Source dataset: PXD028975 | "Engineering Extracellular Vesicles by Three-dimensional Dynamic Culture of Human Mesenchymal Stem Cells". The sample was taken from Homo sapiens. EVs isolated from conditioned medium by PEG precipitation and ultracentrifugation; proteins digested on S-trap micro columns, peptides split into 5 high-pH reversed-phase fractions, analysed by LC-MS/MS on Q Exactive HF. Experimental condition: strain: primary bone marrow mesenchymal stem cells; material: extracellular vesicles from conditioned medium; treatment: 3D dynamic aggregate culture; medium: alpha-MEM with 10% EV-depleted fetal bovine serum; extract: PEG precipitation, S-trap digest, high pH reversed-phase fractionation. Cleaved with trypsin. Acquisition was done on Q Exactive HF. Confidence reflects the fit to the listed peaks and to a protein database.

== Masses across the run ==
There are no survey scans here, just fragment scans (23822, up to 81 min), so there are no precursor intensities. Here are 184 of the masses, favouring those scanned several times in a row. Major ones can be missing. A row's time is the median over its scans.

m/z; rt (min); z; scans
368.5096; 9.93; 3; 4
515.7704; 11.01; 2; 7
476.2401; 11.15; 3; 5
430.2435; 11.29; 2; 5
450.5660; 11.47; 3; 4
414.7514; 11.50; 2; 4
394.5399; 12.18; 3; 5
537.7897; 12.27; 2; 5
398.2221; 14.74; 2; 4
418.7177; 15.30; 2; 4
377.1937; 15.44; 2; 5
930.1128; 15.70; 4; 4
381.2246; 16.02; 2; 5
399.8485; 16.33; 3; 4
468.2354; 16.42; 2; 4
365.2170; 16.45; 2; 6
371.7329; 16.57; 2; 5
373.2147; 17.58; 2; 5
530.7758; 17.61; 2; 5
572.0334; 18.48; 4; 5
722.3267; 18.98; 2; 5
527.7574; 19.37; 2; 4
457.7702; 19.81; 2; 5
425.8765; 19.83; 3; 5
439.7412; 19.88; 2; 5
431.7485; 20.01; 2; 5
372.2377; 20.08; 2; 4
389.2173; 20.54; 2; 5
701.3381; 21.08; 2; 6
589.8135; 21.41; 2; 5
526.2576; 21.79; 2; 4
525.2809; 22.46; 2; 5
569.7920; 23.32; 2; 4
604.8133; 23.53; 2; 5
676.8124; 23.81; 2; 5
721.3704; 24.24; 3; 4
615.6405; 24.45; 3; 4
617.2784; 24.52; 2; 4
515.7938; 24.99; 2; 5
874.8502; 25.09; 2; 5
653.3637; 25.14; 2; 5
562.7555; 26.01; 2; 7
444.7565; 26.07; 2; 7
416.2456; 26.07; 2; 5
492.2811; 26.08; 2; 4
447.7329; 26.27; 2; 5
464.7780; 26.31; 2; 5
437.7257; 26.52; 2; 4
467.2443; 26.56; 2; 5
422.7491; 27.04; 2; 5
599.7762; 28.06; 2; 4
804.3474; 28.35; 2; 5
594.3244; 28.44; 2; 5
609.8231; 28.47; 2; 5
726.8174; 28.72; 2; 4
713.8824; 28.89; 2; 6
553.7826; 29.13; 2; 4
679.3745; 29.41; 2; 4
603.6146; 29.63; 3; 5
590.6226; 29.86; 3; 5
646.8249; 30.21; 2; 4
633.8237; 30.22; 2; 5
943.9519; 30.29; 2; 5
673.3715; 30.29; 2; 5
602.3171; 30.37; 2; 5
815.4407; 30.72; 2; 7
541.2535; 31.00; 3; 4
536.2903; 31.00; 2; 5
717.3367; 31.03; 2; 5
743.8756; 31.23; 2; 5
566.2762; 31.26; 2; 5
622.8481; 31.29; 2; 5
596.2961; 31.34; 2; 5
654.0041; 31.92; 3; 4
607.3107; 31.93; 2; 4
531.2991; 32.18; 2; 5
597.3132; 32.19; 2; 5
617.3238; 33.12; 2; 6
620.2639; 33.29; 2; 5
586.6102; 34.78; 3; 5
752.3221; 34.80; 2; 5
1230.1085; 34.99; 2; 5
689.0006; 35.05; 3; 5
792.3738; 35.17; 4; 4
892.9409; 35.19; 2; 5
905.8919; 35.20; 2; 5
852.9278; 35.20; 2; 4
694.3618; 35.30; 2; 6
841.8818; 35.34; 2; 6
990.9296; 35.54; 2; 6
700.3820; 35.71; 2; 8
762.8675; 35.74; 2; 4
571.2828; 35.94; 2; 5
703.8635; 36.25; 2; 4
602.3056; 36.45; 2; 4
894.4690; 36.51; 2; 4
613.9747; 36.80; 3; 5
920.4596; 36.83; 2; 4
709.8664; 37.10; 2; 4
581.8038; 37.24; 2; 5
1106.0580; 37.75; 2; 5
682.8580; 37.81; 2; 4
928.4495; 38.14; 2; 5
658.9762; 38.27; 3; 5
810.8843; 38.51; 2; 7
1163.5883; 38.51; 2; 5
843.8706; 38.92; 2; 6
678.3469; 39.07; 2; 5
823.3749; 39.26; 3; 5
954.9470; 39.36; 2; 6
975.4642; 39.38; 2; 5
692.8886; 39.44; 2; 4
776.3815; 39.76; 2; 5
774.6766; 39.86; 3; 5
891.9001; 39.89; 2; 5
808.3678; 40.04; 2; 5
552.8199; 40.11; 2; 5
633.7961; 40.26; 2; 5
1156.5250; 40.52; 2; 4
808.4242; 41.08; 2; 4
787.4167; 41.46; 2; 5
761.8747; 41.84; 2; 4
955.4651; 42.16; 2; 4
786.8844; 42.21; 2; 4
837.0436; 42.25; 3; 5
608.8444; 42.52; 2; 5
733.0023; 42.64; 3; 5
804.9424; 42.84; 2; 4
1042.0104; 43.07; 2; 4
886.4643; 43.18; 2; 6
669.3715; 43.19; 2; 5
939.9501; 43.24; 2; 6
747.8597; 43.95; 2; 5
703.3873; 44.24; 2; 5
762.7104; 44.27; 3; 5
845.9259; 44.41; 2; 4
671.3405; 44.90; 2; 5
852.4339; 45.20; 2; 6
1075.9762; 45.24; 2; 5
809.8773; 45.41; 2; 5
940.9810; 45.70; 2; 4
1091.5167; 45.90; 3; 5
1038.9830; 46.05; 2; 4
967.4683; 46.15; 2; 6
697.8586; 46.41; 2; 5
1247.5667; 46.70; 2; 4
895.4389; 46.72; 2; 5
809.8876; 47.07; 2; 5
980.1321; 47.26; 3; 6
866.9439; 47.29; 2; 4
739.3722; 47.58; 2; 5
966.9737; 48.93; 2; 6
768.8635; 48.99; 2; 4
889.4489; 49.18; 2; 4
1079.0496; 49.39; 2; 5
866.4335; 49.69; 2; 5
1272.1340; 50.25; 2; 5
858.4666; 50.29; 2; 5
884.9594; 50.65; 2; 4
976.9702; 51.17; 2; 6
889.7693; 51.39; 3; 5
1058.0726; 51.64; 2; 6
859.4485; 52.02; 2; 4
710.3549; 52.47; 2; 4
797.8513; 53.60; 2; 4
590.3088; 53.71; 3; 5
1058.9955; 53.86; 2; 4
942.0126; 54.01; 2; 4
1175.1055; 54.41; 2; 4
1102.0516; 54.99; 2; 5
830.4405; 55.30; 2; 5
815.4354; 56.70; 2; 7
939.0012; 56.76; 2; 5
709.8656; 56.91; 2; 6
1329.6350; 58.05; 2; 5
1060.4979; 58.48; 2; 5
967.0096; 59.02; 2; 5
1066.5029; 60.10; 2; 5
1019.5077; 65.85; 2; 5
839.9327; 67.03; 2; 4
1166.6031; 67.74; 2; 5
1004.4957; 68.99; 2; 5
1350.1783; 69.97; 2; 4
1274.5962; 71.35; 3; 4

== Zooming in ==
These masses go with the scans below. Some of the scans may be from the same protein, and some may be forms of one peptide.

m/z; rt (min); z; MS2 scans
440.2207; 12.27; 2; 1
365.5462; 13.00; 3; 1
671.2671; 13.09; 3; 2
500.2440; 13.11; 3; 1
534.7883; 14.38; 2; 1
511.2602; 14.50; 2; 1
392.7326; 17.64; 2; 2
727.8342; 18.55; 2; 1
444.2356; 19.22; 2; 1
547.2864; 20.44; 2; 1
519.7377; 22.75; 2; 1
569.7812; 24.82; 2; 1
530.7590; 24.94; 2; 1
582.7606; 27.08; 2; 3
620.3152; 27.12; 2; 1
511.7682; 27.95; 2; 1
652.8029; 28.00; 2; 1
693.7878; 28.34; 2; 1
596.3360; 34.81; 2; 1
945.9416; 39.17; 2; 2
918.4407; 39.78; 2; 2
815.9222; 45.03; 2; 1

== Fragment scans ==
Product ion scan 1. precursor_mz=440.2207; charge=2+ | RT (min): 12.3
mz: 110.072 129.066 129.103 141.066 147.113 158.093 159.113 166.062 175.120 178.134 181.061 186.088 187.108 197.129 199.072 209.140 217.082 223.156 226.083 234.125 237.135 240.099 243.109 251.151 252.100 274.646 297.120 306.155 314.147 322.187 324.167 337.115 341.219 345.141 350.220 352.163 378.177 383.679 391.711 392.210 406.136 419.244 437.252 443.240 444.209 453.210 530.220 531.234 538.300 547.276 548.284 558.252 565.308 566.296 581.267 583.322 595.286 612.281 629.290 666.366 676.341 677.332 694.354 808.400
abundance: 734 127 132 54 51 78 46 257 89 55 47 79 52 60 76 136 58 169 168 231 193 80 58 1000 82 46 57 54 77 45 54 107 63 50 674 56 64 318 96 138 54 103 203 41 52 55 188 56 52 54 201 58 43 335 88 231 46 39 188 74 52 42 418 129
Putative peptide: ANLDGSFR
Reliability: probable
From: Low-density lipoprotein receptor-related protein 5 (LRP5, O75197)
Fragment ions: a(2) (158.093), y(1) (175.120), b(2) (186.088), y(2) (322.187), b(5)-H2O (453.210), b(6) (558.252), y(5) (581.267), y(6)-H2O (676.341), y(6)-NH3 (677.332), y(6) (694.354), y(7) (808.400)

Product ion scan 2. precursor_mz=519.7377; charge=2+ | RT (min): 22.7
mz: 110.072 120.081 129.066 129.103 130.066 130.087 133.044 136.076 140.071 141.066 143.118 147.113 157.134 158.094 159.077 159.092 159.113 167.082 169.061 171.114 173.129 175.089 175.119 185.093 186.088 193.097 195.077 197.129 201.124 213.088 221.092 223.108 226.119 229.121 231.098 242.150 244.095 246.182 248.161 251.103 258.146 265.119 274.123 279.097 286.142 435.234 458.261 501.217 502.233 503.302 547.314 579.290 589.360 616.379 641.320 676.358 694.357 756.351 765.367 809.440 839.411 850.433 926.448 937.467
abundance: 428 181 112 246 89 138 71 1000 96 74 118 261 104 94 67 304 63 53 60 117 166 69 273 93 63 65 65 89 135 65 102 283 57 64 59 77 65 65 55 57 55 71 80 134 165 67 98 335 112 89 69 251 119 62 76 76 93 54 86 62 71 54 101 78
Putative peptide: ASDWGSPYR
Reliability: confident
From: Protocadherin Fat 3 (FAT3, Q8TDW7)
Fragment ions: imm. Y (136.076), b(2)-H2O (141.066), y(1)-NH3 (158.094), b(2) (159.077), imm. W (159.092), y(1) (175.119), y(3) (435.234), y(5) (579.290), y(6) (765.367)

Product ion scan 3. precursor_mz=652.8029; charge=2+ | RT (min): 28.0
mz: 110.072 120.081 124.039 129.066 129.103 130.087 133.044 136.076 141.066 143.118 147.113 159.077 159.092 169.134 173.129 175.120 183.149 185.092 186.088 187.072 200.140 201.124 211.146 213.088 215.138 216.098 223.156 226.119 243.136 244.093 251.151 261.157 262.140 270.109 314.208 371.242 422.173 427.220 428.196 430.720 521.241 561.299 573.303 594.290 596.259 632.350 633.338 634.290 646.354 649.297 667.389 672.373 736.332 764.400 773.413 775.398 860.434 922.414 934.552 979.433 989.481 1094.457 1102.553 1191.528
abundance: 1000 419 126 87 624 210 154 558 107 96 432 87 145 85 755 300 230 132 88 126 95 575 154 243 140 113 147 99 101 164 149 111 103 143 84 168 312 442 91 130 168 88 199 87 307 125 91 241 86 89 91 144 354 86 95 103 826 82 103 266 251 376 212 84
Putative peptide: LPDGWSQVC(cam)DK
Reliability: confident
From: Lysyl oxidase homolog 3 (LOXL3, P58215)
Fragment ions: y(1)-H2O (129.103), y(1)-NH3 (130.087), imm. C(cam) (133.044), y(1) (147.113), imm. W (159.092), a(2) (183.149), b(2) (211.146), y(2) (262.140), int. PDG (270.109), y(3) (422.173), y(4) (521.241), y(10)++ (596.259), y(5) (649.297), y(6) (736.332), y(7) (922.414), y(8) (979.433), y(9) (1094.457), y(10) (1191.528)
Likely co-fragmented peptide: TVIEPMASEGLR (2+, m/z 651.84): y(1) (175.120), b(2) (201.124), b(3) (314.208), y(5) (561.299), y(8) (860.434), y(9) (989.481), y(10) (1102.553)

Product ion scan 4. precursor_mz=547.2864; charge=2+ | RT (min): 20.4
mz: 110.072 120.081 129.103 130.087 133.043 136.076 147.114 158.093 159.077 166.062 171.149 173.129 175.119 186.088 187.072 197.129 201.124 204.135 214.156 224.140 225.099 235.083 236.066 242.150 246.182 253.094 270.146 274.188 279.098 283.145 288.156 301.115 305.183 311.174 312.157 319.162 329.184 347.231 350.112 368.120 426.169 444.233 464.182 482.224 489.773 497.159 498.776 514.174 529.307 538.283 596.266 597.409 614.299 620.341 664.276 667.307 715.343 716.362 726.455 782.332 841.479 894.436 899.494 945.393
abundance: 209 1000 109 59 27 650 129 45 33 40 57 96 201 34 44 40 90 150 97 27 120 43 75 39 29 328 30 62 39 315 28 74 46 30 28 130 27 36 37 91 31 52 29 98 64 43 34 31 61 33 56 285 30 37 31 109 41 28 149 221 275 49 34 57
Putative peptide: DHDEPIVLR
Reliability: confident
From: Cell migration-inducing and hyaluronan-binding protein (CEMIP, Q8WUJ3)
Fragment ions: imm. H (110.072), y(1)-NH3 (158.093), y(1) (175.119), a(2) (225.099), b(2)-H2O (235.083), b(2) (253.094), b(3)-H2O (350.112), b(3) (368.120), y(8)++ (489.773), b(4) (497.159), parent-H2O++ (538.283), y(5) (597.409), y(6) (726.455), y(7) (841.479)
Likely co-fragmented peptide: FYDANYDGK (2+, m/z 546.74): y(1) (147.114), y(2) (204.135), y(3) (319.162), b(3) (426.169), y(4) (482.224), y(5) (596.266), y(6) (667.307), y(7) (782.332), y(8) (945.393)

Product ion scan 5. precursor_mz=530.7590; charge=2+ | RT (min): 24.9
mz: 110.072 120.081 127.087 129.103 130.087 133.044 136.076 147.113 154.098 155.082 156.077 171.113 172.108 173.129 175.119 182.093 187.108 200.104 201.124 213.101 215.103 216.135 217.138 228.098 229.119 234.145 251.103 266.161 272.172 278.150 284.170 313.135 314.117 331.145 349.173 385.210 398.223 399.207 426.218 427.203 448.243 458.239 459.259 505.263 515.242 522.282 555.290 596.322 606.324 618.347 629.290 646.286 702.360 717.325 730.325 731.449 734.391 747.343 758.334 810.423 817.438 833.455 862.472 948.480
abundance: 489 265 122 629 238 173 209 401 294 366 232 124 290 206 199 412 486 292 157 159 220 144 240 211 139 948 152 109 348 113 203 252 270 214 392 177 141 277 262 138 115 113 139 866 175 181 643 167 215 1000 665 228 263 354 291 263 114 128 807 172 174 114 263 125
Putative peptide: DVVGYNSLGH
Reliability: possible
From: Cell migration-inducing and hyaluronan-binding protein (CEMIP, Q8WUJ3), if the peptide is right
Fragment ions: imm. H (110.072), imm. Y (136.076), y(1) (156.077), a(2) (187.108), y(2) (213.101), b(2) (215.103), b(7)-H2O (717.325), y(7)-NH3 (730.325), y(7) (747.343)

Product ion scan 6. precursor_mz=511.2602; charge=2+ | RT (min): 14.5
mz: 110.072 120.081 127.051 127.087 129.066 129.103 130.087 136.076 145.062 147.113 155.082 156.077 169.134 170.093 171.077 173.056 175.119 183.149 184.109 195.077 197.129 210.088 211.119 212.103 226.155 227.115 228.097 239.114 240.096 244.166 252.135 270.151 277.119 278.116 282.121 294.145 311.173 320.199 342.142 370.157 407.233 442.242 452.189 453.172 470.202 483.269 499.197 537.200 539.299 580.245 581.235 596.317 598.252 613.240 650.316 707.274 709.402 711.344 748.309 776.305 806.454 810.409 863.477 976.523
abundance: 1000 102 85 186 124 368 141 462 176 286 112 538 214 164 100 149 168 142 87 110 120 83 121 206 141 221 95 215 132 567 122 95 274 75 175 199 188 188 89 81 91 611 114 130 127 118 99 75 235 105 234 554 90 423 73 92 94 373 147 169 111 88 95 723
Putative peptide: NPVLQQDAH
Reliability: confident
From: CD276 antigen (CD276, Q5ZPR3)
Fragment ions: imm. H (110.072), y(1) (156.077), a(2) (184.109), b(2)-NH3 (195.077), b(2) (212.103), y(2) (227.115), b(3)-NH3 (294.145), b(3) (311.173), y(3) (342.142), b(4)-NH3 (407.233), y(4)-H2O (452.189), y(4)-NH3 (453.172), y(4) (470.202), y(5)-H2O (580.245), y(5)-NH3 (581.235), y(5) (598.252), y(6) (711.344), y(7) (810.409)

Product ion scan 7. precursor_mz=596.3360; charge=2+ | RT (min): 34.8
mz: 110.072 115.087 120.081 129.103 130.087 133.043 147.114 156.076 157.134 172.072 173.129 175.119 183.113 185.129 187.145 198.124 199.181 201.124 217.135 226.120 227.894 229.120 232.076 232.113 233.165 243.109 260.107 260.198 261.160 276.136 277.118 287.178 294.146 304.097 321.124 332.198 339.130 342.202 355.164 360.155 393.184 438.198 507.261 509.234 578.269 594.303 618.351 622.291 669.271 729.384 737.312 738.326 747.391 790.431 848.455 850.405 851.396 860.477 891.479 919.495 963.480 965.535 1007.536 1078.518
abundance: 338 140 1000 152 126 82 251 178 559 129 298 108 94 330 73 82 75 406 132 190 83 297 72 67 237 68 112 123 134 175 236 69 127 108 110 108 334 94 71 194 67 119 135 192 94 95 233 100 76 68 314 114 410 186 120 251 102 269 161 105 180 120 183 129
Putative peptide: ALFLETEQLK
Reliability: confident
From: CD166 antigen (ALCAM, Q13740)
Fragment ions: imm. F (120.081), y(1)-H2O (129.103), y(1)-NH3 (130.087), y(1) (147.114), a(2) (157.134), b(2) (185.129), y(2) (260.198), b(3) (332.198), y(5) (618.351), y(6)-H2O (729.384), y(6) (747.391), y(7) (860.477), y(8) (1007.536)

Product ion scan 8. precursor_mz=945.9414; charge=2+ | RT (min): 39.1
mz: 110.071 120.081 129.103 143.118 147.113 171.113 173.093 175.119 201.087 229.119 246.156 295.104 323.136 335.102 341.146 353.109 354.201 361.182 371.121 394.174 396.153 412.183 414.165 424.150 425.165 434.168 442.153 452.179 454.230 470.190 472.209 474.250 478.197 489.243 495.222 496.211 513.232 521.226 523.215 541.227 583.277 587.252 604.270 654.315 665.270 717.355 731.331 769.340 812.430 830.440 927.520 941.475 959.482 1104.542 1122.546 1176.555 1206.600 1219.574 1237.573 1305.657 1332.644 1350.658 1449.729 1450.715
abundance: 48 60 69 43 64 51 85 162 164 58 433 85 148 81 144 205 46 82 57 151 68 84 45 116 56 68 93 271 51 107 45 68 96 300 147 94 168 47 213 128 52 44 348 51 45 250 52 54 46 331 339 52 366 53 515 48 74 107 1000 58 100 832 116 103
Putative peptide: AED(-h2o)GSVIDYELIDQDAR
Reliability: likely
Other contenders: AEDGS(-h2o)VIDYELIDQDAR, unlikely
From: Annexin A2 (ANXA2, P07355)
Fragment ions, assuming the first: a(2) (173.093), y(1) (175.119), b(2) (201.087), int. ID (229.119), y(2) (246.156), int. D(-h2o)GSV (341.146), y(3) (361.182), int. ED(-h2o)GS (371.121), b(5)-H2O (424.150), int. IDQD (472.209), y(4) (489.243), a(6) (513.232), int. IDYE (521.226), b(6)-H2O (523.215), b(6) (541.227), y(5) (604.270), b(7) (654.315), y(6) (717.355), b(8) (769.340), y(7)-H2O (812.430), y(7) (830.440), y(8)-H2O (941.475), y(8) (959.482), y(9)-H2O (1104.542), y(9) (1122.546), y(10)-H2O (1219.574), y(10) (1237.573), y(11)-H2O (1332.644), y(11) (1350.658), y(12) (1449.729)

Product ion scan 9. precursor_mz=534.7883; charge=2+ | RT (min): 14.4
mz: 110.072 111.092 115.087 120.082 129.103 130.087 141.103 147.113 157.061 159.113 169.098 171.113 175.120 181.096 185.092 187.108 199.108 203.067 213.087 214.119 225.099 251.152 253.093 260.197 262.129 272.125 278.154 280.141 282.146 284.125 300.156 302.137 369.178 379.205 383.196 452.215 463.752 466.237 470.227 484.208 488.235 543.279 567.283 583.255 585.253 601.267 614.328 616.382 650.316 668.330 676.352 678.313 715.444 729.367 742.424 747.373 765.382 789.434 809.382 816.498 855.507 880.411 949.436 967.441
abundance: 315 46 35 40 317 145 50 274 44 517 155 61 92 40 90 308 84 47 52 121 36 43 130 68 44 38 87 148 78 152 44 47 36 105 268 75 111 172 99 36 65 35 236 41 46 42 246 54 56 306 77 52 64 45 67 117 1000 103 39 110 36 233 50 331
Putative peptide: AAHLEGTELK
Reliability: confident
From: Cell migration-inducing and hyaluronan-binding protein (CEMIP, Q8WUJ3)
Fragment ions: imm. H (110.072), a(2) (115.087), y(1)-H2O (129.103), y(1)-NH3 (130.087), y(1) (147.113), y(2) (260.197), b(3)-H2O (262.129), b(3) (280.141), y(8)++ (463.752), y(6) (676.352), y(7) (789.434), b(8) (809.382)
Likely co-fragmented peptide: VSDPTTSTMK (2+, m/z 533.76): b(2) (187.108), y(2) (278.154), b(3) (302.137), y(4) (466.237), y(5) (567.283), y(6) (668.330), y(7) (765.382), y(8) (880.411), y(9) (967.441)

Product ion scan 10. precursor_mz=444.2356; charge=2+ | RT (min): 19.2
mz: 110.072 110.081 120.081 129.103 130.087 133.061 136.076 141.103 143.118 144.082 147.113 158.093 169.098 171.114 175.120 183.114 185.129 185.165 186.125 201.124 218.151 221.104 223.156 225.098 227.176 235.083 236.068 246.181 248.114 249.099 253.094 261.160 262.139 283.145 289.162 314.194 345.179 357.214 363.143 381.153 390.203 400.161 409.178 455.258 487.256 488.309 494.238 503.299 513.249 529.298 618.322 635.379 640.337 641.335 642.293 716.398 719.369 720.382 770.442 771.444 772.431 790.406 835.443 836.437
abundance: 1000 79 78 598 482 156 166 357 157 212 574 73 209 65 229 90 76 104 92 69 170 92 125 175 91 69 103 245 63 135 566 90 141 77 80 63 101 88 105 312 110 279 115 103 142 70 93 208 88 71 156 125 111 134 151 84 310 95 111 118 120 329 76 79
Putative peptide: DHFLEVK
Reliability: confident
From: Cell migration-inducing and hyaluronan-binding protein (CEMIP, Q8WUJ3)
Fragment ions: imm. H (110.072), imm. F (120.081), y(1)-H2O (129.103), y(1)-NH3 (130.087), y(1) (147.113), a(2) (225.098), b(2)-H2O (235.083), y(2) (246.181), b(2) (253.094), y(3)-H2O (357.214), int. FLE (390.203), b(3) (400.161), y(4) (488.309), b(4) (513.249), y(5) (635.379), b(5) (642.293), y(6) (772.431)

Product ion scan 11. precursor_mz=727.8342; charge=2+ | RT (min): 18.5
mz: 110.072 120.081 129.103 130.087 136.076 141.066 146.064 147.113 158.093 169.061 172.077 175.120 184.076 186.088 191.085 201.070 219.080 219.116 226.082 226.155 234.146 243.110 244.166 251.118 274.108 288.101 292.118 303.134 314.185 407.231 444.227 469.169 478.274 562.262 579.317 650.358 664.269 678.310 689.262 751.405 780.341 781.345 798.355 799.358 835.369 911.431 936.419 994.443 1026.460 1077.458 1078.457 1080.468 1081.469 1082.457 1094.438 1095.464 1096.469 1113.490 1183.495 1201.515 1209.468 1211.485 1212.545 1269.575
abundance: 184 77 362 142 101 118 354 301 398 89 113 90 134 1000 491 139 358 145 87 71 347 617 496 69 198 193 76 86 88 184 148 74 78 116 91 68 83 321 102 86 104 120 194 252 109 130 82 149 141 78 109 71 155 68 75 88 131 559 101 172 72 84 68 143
Putative peptide: NAGVSDC(cam)TATAYPK
Reliability: confident
From: Cell migration-inducing and hyaluronan-binding protein (CEMIP, Q8WUJ3)
Fragment ions: y(1)-H2O (129.103), y(1)-NH3 (130.087), imm. Y (136.076), y(1) (147.113), a(2) (158.093), b(2)-NH3 (169.061), b(2) (186.088), b(3)-NH3 (226.082), y(2)-H2O (226.155), b(3) (243.110), y(2) (244.166), y(3) (407.231), y(5) (579.317), y(6) (650.358), y(7) (751.405), y(8) (911.431), y(9) (1026.460), y(10)-NH3 (1096.469), y(10) (1113.490), y(12) (1269.575)

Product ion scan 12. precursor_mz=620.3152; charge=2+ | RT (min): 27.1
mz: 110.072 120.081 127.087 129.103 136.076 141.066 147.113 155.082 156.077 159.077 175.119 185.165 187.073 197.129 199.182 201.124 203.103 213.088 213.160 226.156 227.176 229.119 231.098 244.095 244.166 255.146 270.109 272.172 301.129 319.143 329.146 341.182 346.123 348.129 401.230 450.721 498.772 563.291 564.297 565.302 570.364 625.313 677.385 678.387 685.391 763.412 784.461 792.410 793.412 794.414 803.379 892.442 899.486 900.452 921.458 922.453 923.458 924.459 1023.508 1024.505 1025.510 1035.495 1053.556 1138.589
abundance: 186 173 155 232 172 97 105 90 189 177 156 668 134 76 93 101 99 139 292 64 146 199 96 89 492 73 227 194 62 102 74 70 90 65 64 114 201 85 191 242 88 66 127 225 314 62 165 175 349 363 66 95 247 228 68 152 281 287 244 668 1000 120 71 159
Putative peptide: GEGPDVDVNLPK
Reliability: confident
From: Neuroblast differentiation-associated protein AHNAK (AHNAK, Q09666)
Fragment ions: y(1)-H2O (129.103), y(1) (147.113), a(2) (159.077), b(2) (187.073), y(2)-H2O (226.156), b(3) (244.095), y(2) (244.166), y(9)++ (498.772), y(5) (570.364), y(6) (685.391), y(7) (784.461), y(8) (899.486), y(10) (1053.556)

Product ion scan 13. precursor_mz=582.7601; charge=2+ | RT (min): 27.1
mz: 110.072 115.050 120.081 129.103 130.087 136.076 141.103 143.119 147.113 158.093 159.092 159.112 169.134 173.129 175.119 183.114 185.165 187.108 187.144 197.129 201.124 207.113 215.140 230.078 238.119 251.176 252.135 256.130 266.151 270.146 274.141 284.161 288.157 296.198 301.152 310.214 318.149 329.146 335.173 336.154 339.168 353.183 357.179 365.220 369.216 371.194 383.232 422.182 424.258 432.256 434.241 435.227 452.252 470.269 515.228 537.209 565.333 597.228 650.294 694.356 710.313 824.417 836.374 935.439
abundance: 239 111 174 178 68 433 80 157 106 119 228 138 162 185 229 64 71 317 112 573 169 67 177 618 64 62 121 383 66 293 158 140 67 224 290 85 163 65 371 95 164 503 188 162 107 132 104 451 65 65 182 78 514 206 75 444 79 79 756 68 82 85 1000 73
Putative peptide: GGDVWLDSC(cam)R
Reliability: confident
From: Cell migration-inducing and hyaluronan-binding protein (CEMIP, Q8WUJ3)
Fragment ions: b(2) (115.050), y(1)-NH3 (158.093), imm. W (159.092), y(1) (175.119), b(3) (230.078), a(4) (301.152), b(4) (329.146), y(3) (422.182), b(5) (515.228), y(4) (537.209), y(5) (650.294), y(6) (836.374), y(7) (935.439)

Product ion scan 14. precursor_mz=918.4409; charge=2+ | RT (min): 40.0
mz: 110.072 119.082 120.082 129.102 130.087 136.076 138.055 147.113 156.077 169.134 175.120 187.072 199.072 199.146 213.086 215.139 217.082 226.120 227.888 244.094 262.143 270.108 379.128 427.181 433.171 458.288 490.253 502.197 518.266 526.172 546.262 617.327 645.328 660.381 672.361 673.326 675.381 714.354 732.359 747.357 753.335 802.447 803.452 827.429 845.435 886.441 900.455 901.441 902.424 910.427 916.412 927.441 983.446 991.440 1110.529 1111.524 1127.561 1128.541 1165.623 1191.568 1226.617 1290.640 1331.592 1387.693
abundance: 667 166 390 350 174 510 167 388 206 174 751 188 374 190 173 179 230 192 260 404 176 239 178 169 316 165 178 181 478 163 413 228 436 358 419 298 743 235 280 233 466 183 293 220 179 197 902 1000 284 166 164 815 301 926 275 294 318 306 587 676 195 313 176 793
Putative peptide: unknown

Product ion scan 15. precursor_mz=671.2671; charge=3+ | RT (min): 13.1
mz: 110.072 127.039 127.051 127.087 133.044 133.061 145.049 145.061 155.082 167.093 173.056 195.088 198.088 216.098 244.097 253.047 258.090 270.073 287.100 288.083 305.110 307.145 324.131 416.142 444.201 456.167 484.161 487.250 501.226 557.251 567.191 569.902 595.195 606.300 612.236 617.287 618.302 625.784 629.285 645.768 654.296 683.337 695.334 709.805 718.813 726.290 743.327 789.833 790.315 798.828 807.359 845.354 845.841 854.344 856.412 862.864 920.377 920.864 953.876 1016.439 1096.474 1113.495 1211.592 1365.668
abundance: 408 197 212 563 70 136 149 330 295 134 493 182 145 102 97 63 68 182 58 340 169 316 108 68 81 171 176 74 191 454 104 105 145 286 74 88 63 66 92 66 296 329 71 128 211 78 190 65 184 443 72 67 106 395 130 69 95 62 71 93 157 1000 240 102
Putative peptide: DGDQC(cam)ETSPC(cam)QNQGKC(cam)K
Reliability: probable
From: Coagulation factor X (F10, P00742)
Fragment ions: imm. C(cam) (133.044), a(2) (145.061), b(2) (173.056), b(3)-H2O (270.073), b(3) (288.083), y(2) (307.145), b(4) (416.142), y(11)++ (654.296), y(12)++ (718.813), y(13)-H2O++ (789.833), y(13)-NH3++ (790.315), y(13)++ (798.828), y(14)-NH3++ (854.344), y(14)++ (862.864), y(15)++ (920.377)

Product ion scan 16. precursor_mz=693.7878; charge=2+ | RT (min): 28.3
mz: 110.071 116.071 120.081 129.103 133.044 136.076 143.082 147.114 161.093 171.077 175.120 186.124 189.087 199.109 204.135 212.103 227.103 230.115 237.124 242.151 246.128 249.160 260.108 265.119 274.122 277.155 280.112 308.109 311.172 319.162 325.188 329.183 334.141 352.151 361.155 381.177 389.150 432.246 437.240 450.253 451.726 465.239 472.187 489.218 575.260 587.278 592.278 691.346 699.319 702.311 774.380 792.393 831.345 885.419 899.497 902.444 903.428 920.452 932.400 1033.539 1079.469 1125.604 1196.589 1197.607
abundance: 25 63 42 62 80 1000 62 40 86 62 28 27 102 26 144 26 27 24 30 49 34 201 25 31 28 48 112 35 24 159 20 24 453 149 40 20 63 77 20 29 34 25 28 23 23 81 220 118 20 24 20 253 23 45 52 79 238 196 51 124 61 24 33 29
Putative peptide: C(cam)FFTEDGPEER
Reliability: probable
From: Cell migration-inducing and hyaluronan-binding protein (CEMIP, Q8WUJ3)
Fragment ions: imm. F (120.081), a(1) (133.044), y(1) (175.120), a(2) (280.112), b(2) (308.109), y(5) (587.278), y(6) (702.311), y(7) (831.345), y(8) (932.400), y(9) (1079.469)

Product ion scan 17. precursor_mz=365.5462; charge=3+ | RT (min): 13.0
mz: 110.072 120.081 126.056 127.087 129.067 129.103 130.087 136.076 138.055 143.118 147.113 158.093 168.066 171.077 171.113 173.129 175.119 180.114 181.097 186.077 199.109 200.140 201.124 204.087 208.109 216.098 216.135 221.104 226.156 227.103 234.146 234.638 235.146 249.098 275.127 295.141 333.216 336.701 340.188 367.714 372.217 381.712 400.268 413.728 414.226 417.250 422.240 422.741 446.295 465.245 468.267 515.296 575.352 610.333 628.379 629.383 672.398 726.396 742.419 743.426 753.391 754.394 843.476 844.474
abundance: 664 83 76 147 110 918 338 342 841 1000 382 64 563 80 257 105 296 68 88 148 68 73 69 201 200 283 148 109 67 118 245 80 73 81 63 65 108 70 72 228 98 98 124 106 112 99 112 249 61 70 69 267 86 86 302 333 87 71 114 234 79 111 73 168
Putative peptide: QPS(-h2o)KPEIVSK
Reliability: probable
From: CD166 antigen (ALCAM, Q13740)
Fragment ions: y(1)-H2O (129.103), y(1)-NH3 (130.087), y(1) (147.113), b(2)-H2O (208.109), y(2)-H2O (216.135), y(2) (234.146), b(3) (295.141), y(3) (333.216), y(6)++ (336.701), b(7)++ (381.712), b(8)-H2O++ (422.240), y(4) (446.295), y(6) (672.398), b(8)-H2O (843.476)

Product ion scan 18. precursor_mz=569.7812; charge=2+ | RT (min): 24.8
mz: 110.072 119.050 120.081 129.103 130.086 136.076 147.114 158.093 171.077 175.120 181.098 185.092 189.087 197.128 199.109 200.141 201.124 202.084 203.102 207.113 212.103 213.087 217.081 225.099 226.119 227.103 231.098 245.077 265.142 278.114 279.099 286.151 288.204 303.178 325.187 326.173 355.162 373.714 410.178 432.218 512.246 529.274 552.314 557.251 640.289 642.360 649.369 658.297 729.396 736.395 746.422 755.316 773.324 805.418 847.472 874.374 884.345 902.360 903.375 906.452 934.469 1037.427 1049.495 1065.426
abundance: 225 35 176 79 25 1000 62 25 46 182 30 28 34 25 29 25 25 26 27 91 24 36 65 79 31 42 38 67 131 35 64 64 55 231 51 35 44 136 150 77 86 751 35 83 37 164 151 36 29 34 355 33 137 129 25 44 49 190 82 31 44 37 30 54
Putative peptide: GGYDPPTYIR
Reliability: confident
From: Cell migration-inducing and hyaluronan-binding protein (CEMIP, Q8WUJ3)
Fragment ions: imm. Y (136.076), y(1)-NH3 (158.093), y(1) (175.120), b(3) (278.114), y(2) (288.204), y(5)++ (325.187), y(6)++ (373.714), y(4) (552.314), y(5) (649.369), y(6)-NH3 (729.396), y(6) (746.422)
Likely co-fragmented peptide: HSGQFTDEYLPEQR (3+, m/z 569.60): b(2) (225.099), y(2) (303.178), b(4) (410.178), y(3) (432.218), y(4) (529.274), b(5) (557.251), y(5) (642.360), b(6) (658.297), b(7) (773.324), y(6) (805.418), b(8) (902.360), y(7) (934.469), y(8) (1049.495), b(9) (1065.426)

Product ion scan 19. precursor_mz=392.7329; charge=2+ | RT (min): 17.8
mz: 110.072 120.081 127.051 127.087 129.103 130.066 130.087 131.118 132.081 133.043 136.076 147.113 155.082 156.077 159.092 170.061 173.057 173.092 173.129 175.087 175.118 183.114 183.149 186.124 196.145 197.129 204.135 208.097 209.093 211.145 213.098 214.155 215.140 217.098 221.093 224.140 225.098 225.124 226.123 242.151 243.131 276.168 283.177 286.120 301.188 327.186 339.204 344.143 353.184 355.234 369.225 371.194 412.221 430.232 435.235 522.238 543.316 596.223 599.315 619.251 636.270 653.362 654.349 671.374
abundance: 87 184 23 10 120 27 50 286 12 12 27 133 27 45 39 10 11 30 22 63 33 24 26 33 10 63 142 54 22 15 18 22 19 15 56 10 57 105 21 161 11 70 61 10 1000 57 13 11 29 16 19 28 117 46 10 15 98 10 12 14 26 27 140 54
Putative peptide: LQELPGK
Reliability: confident
From: ATP-dependent DNA helicase PIF1 (PIF1, Q9H611)
Fragment ions: int. PG-CO (127.087), y(1)-H2O (129.103), y(1)-NH3 (130.087), y(1) (147.113), int. PG (155.082), int. LP-CO (183.149), y(2)-H2O (186.124), y(2) (204.135), int. LP (211.145), a(2) (214.155), b(2)-H2O (224.140), b(2)-NH3 (225.124), b(2) (242.151), y(3)-H2O (283.177), y(3) (301.188), y(6)-H2O++ (327.186), b(3)-H2O (353.184), b(3) (371.194), y(5) (543.316), y(6)-H2O (653.362), y(6)-NH3 (654.349), y(6) (671.374)

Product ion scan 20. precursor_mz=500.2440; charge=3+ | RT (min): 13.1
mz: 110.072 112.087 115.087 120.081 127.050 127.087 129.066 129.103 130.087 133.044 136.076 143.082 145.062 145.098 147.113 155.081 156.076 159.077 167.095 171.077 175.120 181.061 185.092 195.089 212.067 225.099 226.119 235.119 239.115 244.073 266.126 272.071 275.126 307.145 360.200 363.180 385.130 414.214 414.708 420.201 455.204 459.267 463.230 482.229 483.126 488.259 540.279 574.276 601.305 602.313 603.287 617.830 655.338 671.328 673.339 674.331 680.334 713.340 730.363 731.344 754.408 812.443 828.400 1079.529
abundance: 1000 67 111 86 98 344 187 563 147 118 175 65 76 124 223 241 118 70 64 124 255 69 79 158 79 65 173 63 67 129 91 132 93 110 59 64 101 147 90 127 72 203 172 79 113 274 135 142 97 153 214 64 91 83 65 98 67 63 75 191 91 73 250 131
Putative peptide: GPAGHPGPPGADGAQGR
Reliability: confident
From: Collagen alpha-3(V) chain (COL5A3, P25940)
Fragment ions: imm. H (110.072), imm. R-NH3 (112.087), a(2) (127.087), int. AG (129.066), b(2) (155.081), int. GH-CO (167.095), y(1) (175.120), int. GH (195.089), b(3) (226.119), int. HP (235.119), int. AGH (266.126), y(3) (360.200), int. PAGH (363.180), y(4)-NH3 (414.214), b(5) (420.201), y(10)++ (463.230), y(5) (488.259), b(7) (574.276), y(6) (603.287), b(8) (671.328), y(7) (674.331), y(8)-H2O (713.340), y(8) (731.344), y(9) (828.400), y(12) (1079.529)

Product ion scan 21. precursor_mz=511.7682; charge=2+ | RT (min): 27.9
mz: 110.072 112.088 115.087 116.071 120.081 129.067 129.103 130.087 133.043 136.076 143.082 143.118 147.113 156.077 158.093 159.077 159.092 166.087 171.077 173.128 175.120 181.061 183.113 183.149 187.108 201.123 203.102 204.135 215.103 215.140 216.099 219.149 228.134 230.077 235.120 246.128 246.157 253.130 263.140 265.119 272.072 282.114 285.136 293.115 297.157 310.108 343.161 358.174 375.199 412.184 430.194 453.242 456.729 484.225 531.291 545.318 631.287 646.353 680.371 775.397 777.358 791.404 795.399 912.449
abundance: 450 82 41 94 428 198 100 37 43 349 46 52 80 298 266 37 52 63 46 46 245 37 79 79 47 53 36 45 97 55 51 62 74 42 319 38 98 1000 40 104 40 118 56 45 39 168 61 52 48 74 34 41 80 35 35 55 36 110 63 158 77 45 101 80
Putative peptide: GAVDGGLSIPH
Reliability: confident
From: Large ribosomal subunit protein uL18 (RPL5, P46777)
Fragment ions: imm. H (110.072), b(2) (129.067), y(1) (156.077), b(3) (228.134), int. DGG (230.077), y(2)-H2O (235.120), y(2) (253.130), b(4) (343.161), y(4) (453.242), y(7) (680.371), y(8) (795.399)

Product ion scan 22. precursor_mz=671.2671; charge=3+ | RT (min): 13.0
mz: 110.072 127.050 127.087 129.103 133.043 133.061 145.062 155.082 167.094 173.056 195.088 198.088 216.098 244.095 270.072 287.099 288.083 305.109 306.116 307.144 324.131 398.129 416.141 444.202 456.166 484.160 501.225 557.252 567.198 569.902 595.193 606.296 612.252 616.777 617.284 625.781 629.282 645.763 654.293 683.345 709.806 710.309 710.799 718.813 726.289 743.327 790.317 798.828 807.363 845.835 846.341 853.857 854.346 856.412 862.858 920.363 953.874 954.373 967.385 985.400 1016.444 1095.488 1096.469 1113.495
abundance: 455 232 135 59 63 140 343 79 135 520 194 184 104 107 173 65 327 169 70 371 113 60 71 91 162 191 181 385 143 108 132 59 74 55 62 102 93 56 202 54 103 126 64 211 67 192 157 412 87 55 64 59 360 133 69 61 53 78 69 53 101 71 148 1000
Same precursor as scan 15 and at about the same time. Shared peaks include that scan's b(3), b(4), y(2), y(11)++, y(12)++, y(13)++, y(14)++ and y(15)++.
Putative peptide: DGDQC(cam)ETSPC(cam)QNQGKC(cam)K
Reliability: probable
From: Coagulation factor X (F10, P00742)
Fragment ions: y(1)-H2O (129.103), imm. C(cam) (133.043), a(2) (145.062), b(2) (173.056), b(3)-H2O (270.072), b(3) (288.083), y(2) (307.144), b(4)-H2O (398.129), b(4) (416.141), y(11)++ (654.293), y(12)-H2O++ (709.806), y(12)-NH3++ (710.309), y(12)++ (718.813), y(13)-NH3++ (790.317), y(13)++ (798.828), y(14)-H2O++ (853.857), y(14)-NH3++ (854.346), y(14)++ (862.858), y(15)++ (920.363)

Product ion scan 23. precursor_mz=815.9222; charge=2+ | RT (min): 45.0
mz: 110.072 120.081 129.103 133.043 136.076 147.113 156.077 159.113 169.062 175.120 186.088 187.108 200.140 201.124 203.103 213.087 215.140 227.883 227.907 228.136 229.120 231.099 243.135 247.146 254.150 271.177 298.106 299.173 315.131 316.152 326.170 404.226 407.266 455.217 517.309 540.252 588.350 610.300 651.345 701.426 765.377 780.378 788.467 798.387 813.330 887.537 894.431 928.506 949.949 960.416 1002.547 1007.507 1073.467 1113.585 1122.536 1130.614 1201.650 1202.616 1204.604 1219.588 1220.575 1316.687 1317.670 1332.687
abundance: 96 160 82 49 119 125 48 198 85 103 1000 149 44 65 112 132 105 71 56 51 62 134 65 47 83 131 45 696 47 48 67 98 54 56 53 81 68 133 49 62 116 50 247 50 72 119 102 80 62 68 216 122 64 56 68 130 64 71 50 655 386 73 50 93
Putative peptide: ANILPDIENEDFIK
Reliability: confident
From: Glioma pathogenesis-related protein 1 (GLIPR1, P48060)
Fragment ions: imm. F (120.081), y(1)-H2O (129.103), y(1) (147.113), b(2)-NH3 (169.062), b(2) (186.088), int. NI-CO (200.140), int. DI-CO (201.124), int. PD (213.087), int. IE-CO (215.140), int. NI (228.136), int. DI (229.120), int. IE (243.135), a(3) (271.177), b(3) (299.173), int. LPD (326.170), y(3) (407.266), int. PDIE (455.217), y(10)++ (610.300), y(5) (651.345), y(6) (765.377), y(7) (894.431), y(8) (1007.507), y(9) (1122.536), y(10) (1219.588), y(11) (1332.687)

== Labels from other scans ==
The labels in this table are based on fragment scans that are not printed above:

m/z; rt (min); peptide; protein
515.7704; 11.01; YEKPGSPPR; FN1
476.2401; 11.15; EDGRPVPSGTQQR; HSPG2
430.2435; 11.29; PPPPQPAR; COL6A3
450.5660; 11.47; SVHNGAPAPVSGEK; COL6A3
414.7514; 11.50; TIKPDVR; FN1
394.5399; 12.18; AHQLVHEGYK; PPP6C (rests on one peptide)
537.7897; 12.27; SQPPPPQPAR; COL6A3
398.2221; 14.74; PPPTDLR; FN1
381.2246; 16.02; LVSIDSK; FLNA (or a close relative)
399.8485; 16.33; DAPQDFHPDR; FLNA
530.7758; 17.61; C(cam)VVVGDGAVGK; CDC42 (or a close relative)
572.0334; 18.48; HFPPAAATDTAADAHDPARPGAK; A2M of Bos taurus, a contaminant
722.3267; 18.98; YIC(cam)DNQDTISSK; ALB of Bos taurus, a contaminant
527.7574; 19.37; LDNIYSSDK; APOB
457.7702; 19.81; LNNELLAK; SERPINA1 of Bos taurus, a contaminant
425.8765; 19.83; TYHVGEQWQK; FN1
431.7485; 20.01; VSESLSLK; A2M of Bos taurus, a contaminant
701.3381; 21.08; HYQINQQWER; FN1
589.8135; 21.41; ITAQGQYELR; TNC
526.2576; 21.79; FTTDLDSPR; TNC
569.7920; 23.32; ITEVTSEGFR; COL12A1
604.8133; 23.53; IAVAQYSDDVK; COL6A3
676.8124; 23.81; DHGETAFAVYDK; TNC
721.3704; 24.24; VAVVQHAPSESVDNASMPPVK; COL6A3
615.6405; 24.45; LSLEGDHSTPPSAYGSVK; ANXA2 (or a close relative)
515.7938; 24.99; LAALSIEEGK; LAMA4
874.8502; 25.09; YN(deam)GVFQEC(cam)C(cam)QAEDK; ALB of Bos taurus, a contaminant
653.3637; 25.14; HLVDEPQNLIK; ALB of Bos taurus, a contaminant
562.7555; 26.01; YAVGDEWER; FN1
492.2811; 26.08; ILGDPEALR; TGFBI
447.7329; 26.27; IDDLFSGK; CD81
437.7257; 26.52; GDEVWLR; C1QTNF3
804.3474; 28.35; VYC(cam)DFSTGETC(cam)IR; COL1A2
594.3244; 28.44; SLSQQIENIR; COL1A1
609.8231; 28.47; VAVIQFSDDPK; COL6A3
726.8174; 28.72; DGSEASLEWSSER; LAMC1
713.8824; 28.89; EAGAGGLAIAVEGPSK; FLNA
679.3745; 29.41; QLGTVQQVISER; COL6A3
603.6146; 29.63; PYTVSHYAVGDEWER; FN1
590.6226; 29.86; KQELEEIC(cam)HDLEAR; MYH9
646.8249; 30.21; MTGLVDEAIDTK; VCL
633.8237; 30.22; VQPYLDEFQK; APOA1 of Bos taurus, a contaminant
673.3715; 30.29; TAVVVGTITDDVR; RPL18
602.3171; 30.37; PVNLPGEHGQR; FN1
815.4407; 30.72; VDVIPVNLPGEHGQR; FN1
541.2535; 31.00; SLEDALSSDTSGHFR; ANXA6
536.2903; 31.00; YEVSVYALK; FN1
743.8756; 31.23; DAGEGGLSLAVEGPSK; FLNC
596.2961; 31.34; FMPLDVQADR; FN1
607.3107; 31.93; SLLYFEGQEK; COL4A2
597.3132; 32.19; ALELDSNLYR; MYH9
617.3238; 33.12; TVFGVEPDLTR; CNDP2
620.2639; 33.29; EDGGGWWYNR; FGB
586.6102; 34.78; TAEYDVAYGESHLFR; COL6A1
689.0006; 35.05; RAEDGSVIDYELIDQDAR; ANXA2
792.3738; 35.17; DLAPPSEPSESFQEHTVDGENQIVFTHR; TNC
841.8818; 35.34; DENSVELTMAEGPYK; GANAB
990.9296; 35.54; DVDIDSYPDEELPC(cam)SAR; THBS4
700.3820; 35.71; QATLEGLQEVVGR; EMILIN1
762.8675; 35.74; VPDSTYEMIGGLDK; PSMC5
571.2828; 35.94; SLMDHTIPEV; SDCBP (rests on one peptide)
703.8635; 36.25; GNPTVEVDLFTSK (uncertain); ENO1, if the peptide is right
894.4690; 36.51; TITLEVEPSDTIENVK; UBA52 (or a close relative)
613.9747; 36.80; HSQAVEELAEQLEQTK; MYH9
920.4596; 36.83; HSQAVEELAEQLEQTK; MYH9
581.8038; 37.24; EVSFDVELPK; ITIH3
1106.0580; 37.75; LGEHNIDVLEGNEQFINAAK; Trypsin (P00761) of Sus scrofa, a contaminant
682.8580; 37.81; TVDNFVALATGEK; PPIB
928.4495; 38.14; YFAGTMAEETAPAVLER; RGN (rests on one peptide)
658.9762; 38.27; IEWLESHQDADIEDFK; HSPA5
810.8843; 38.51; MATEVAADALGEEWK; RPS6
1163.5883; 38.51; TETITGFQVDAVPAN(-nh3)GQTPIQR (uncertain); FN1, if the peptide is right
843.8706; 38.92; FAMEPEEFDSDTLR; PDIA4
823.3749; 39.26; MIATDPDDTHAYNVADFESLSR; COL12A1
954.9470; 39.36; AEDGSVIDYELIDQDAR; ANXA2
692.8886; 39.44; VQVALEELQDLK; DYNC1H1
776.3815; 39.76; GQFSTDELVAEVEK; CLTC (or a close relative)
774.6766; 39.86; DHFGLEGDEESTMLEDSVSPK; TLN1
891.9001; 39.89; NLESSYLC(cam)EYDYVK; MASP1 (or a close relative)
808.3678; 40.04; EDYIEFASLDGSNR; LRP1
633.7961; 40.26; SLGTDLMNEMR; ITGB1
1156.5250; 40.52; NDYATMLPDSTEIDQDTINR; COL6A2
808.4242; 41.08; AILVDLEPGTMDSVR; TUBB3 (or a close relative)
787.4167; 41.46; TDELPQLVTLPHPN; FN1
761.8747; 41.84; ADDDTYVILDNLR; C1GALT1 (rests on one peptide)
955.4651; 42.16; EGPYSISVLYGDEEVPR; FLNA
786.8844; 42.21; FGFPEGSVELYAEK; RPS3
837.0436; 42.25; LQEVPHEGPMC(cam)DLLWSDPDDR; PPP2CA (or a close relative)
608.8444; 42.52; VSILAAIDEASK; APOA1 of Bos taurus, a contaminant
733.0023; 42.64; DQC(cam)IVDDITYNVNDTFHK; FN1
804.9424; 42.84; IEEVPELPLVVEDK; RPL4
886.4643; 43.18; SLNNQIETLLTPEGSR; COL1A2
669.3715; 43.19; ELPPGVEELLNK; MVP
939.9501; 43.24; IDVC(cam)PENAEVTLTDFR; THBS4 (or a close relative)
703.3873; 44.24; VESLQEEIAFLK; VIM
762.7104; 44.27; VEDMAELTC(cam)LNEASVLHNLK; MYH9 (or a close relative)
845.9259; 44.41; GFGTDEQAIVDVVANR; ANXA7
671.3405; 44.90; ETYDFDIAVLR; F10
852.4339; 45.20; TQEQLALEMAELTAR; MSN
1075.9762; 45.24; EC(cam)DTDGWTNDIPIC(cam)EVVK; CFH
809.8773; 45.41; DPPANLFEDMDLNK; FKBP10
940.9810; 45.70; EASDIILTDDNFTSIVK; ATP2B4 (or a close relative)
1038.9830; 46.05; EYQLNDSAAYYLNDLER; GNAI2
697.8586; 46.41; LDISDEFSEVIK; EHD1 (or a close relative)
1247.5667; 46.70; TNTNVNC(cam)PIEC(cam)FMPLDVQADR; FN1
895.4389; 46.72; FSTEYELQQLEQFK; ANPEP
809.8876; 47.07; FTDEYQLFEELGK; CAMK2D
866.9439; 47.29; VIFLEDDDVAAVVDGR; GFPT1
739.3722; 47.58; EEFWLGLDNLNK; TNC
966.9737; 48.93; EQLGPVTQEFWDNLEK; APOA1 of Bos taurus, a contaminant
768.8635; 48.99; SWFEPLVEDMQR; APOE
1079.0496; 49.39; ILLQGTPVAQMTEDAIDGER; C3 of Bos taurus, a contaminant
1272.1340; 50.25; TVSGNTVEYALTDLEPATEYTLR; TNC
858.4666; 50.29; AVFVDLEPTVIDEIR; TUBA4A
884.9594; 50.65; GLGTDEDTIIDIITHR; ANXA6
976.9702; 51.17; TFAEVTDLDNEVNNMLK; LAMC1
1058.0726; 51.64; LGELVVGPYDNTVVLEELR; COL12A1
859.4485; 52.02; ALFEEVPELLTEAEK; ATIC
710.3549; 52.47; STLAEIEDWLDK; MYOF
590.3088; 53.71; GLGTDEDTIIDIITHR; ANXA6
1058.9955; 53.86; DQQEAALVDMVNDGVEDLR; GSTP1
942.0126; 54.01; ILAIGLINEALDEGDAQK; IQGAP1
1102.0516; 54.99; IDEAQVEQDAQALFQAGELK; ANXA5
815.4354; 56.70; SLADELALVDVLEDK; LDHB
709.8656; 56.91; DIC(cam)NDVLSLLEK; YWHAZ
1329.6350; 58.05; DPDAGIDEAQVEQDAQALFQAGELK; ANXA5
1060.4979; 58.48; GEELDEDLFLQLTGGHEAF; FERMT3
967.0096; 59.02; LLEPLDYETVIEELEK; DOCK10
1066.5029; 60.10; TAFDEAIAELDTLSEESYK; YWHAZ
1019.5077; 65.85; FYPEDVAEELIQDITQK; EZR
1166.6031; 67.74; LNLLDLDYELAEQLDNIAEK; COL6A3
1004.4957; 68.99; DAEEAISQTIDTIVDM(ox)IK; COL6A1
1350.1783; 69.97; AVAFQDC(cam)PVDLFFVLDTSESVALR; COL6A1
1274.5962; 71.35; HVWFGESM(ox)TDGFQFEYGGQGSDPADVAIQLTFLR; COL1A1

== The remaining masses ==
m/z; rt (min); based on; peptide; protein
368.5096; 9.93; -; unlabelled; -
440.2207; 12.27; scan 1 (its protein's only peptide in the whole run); ANLDGSFR; LRP5 (rests on one peptide)
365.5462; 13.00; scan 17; QPS(-h2o)KPEIVSK; ALCAM
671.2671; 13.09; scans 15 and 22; DGDQC(cam)ETSPC(cam)QNQGKC(cam)K; F10
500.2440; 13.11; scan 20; GPAGHPGPPGADGAQGR; COL5A3
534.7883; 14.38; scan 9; AAHLEGTELK; CEMIP
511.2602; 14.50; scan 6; NPVLQQDAH; CD276
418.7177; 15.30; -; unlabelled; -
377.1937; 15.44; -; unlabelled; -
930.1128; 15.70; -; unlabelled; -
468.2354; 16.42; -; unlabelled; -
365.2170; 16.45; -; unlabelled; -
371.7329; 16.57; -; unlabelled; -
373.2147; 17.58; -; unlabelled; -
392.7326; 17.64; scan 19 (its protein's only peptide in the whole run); LQELPGK; PIF1 (rests on one peptide)
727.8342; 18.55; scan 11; NAGVSDC(cam)TATAYPK; CEMIP
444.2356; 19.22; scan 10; DHFLEVK; CEMIP
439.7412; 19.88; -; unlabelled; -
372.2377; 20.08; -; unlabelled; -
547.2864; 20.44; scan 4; DHDEPIVLR; CEMIP
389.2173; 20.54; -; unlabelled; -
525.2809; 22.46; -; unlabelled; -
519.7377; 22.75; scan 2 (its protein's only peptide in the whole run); ASDWGSPYR; FAT3 (rests on one peptide)
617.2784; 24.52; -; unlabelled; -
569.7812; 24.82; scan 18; GGYDPPTYIR; CEMIP
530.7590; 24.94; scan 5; DVVGYNSLGH (only a guess); CEMIP, if the peptide is right
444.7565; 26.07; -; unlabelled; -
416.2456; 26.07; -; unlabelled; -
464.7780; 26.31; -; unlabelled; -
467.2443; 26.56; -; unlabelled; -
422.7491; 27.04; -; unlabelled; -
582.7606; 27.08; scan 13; GGDVWLDSC(cam)R; CEMIP
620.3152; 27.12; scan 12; GEGPDVDVNLPK; AHNAK
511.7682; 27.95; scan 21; GAVDGGLSIPH; RPL5
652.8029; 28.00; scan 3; LPDGWSQVC(cam)DK; LOXL3
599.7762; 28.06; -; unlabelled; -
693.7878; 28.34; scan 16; C(cam)FFTEDGPEER; CEMIP
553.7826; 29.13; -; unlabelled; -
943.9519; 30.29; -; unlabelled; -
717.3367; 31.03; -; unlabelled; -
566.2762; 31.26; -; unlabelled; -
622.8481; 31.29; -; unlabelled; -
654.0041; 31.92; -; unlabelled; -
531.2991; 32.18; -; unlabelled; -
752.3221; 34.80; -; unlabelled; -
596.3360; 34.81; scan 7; ALFLETEQLK; ALCAM
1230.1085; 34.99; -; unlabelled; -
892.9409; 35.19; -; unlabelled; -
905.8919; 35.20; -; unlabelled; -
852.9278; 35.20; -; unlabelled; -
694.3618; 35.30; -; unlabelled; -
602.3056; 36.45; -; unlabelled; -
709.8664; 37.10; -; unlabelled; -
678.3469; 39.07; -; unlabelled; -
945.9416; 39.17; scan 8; AED(-h2o)GSVIDYELIDQDAR (site uncertain); ANXA2
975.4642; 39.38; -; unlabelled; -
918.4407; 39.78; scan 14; unlabelled; -
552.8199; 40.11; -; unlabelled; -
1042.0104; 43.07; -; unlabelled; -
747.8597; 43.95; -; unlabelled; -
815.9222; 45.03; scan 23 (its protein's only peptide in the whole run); ANILPDIENEDFIK; GLIPR1 (rests on one peptide)
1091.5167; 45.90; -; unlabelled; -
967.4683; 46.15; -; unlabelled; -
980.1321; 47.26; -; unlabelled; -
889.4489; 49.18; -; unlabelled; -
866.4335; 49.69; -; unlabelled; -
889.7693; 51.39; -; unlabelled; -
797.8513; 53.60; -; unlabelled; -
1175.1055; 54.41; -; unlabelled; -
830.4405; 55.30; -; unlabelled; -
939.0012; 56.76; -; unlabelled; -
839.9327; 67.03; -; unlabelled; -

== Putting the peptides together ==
- Scans 4, 9, 10, 11, 13, 16 and 18: 7 peptides of Cell migration-inducing and hyaluronan-binding protein (CEMIP, Q8WUJ3). These scans cover residues 87-95, 536-545, 569-578, 612-622, 798-807, 1171-1184 and 1208-1214 of its 1361 residues. Scan 5 may belong here too.
- Scans 7 and 17: 2 peptides of CD166 antigen (ALCAM, Q13740). These scans cover residues 133-152 of its 583 residues.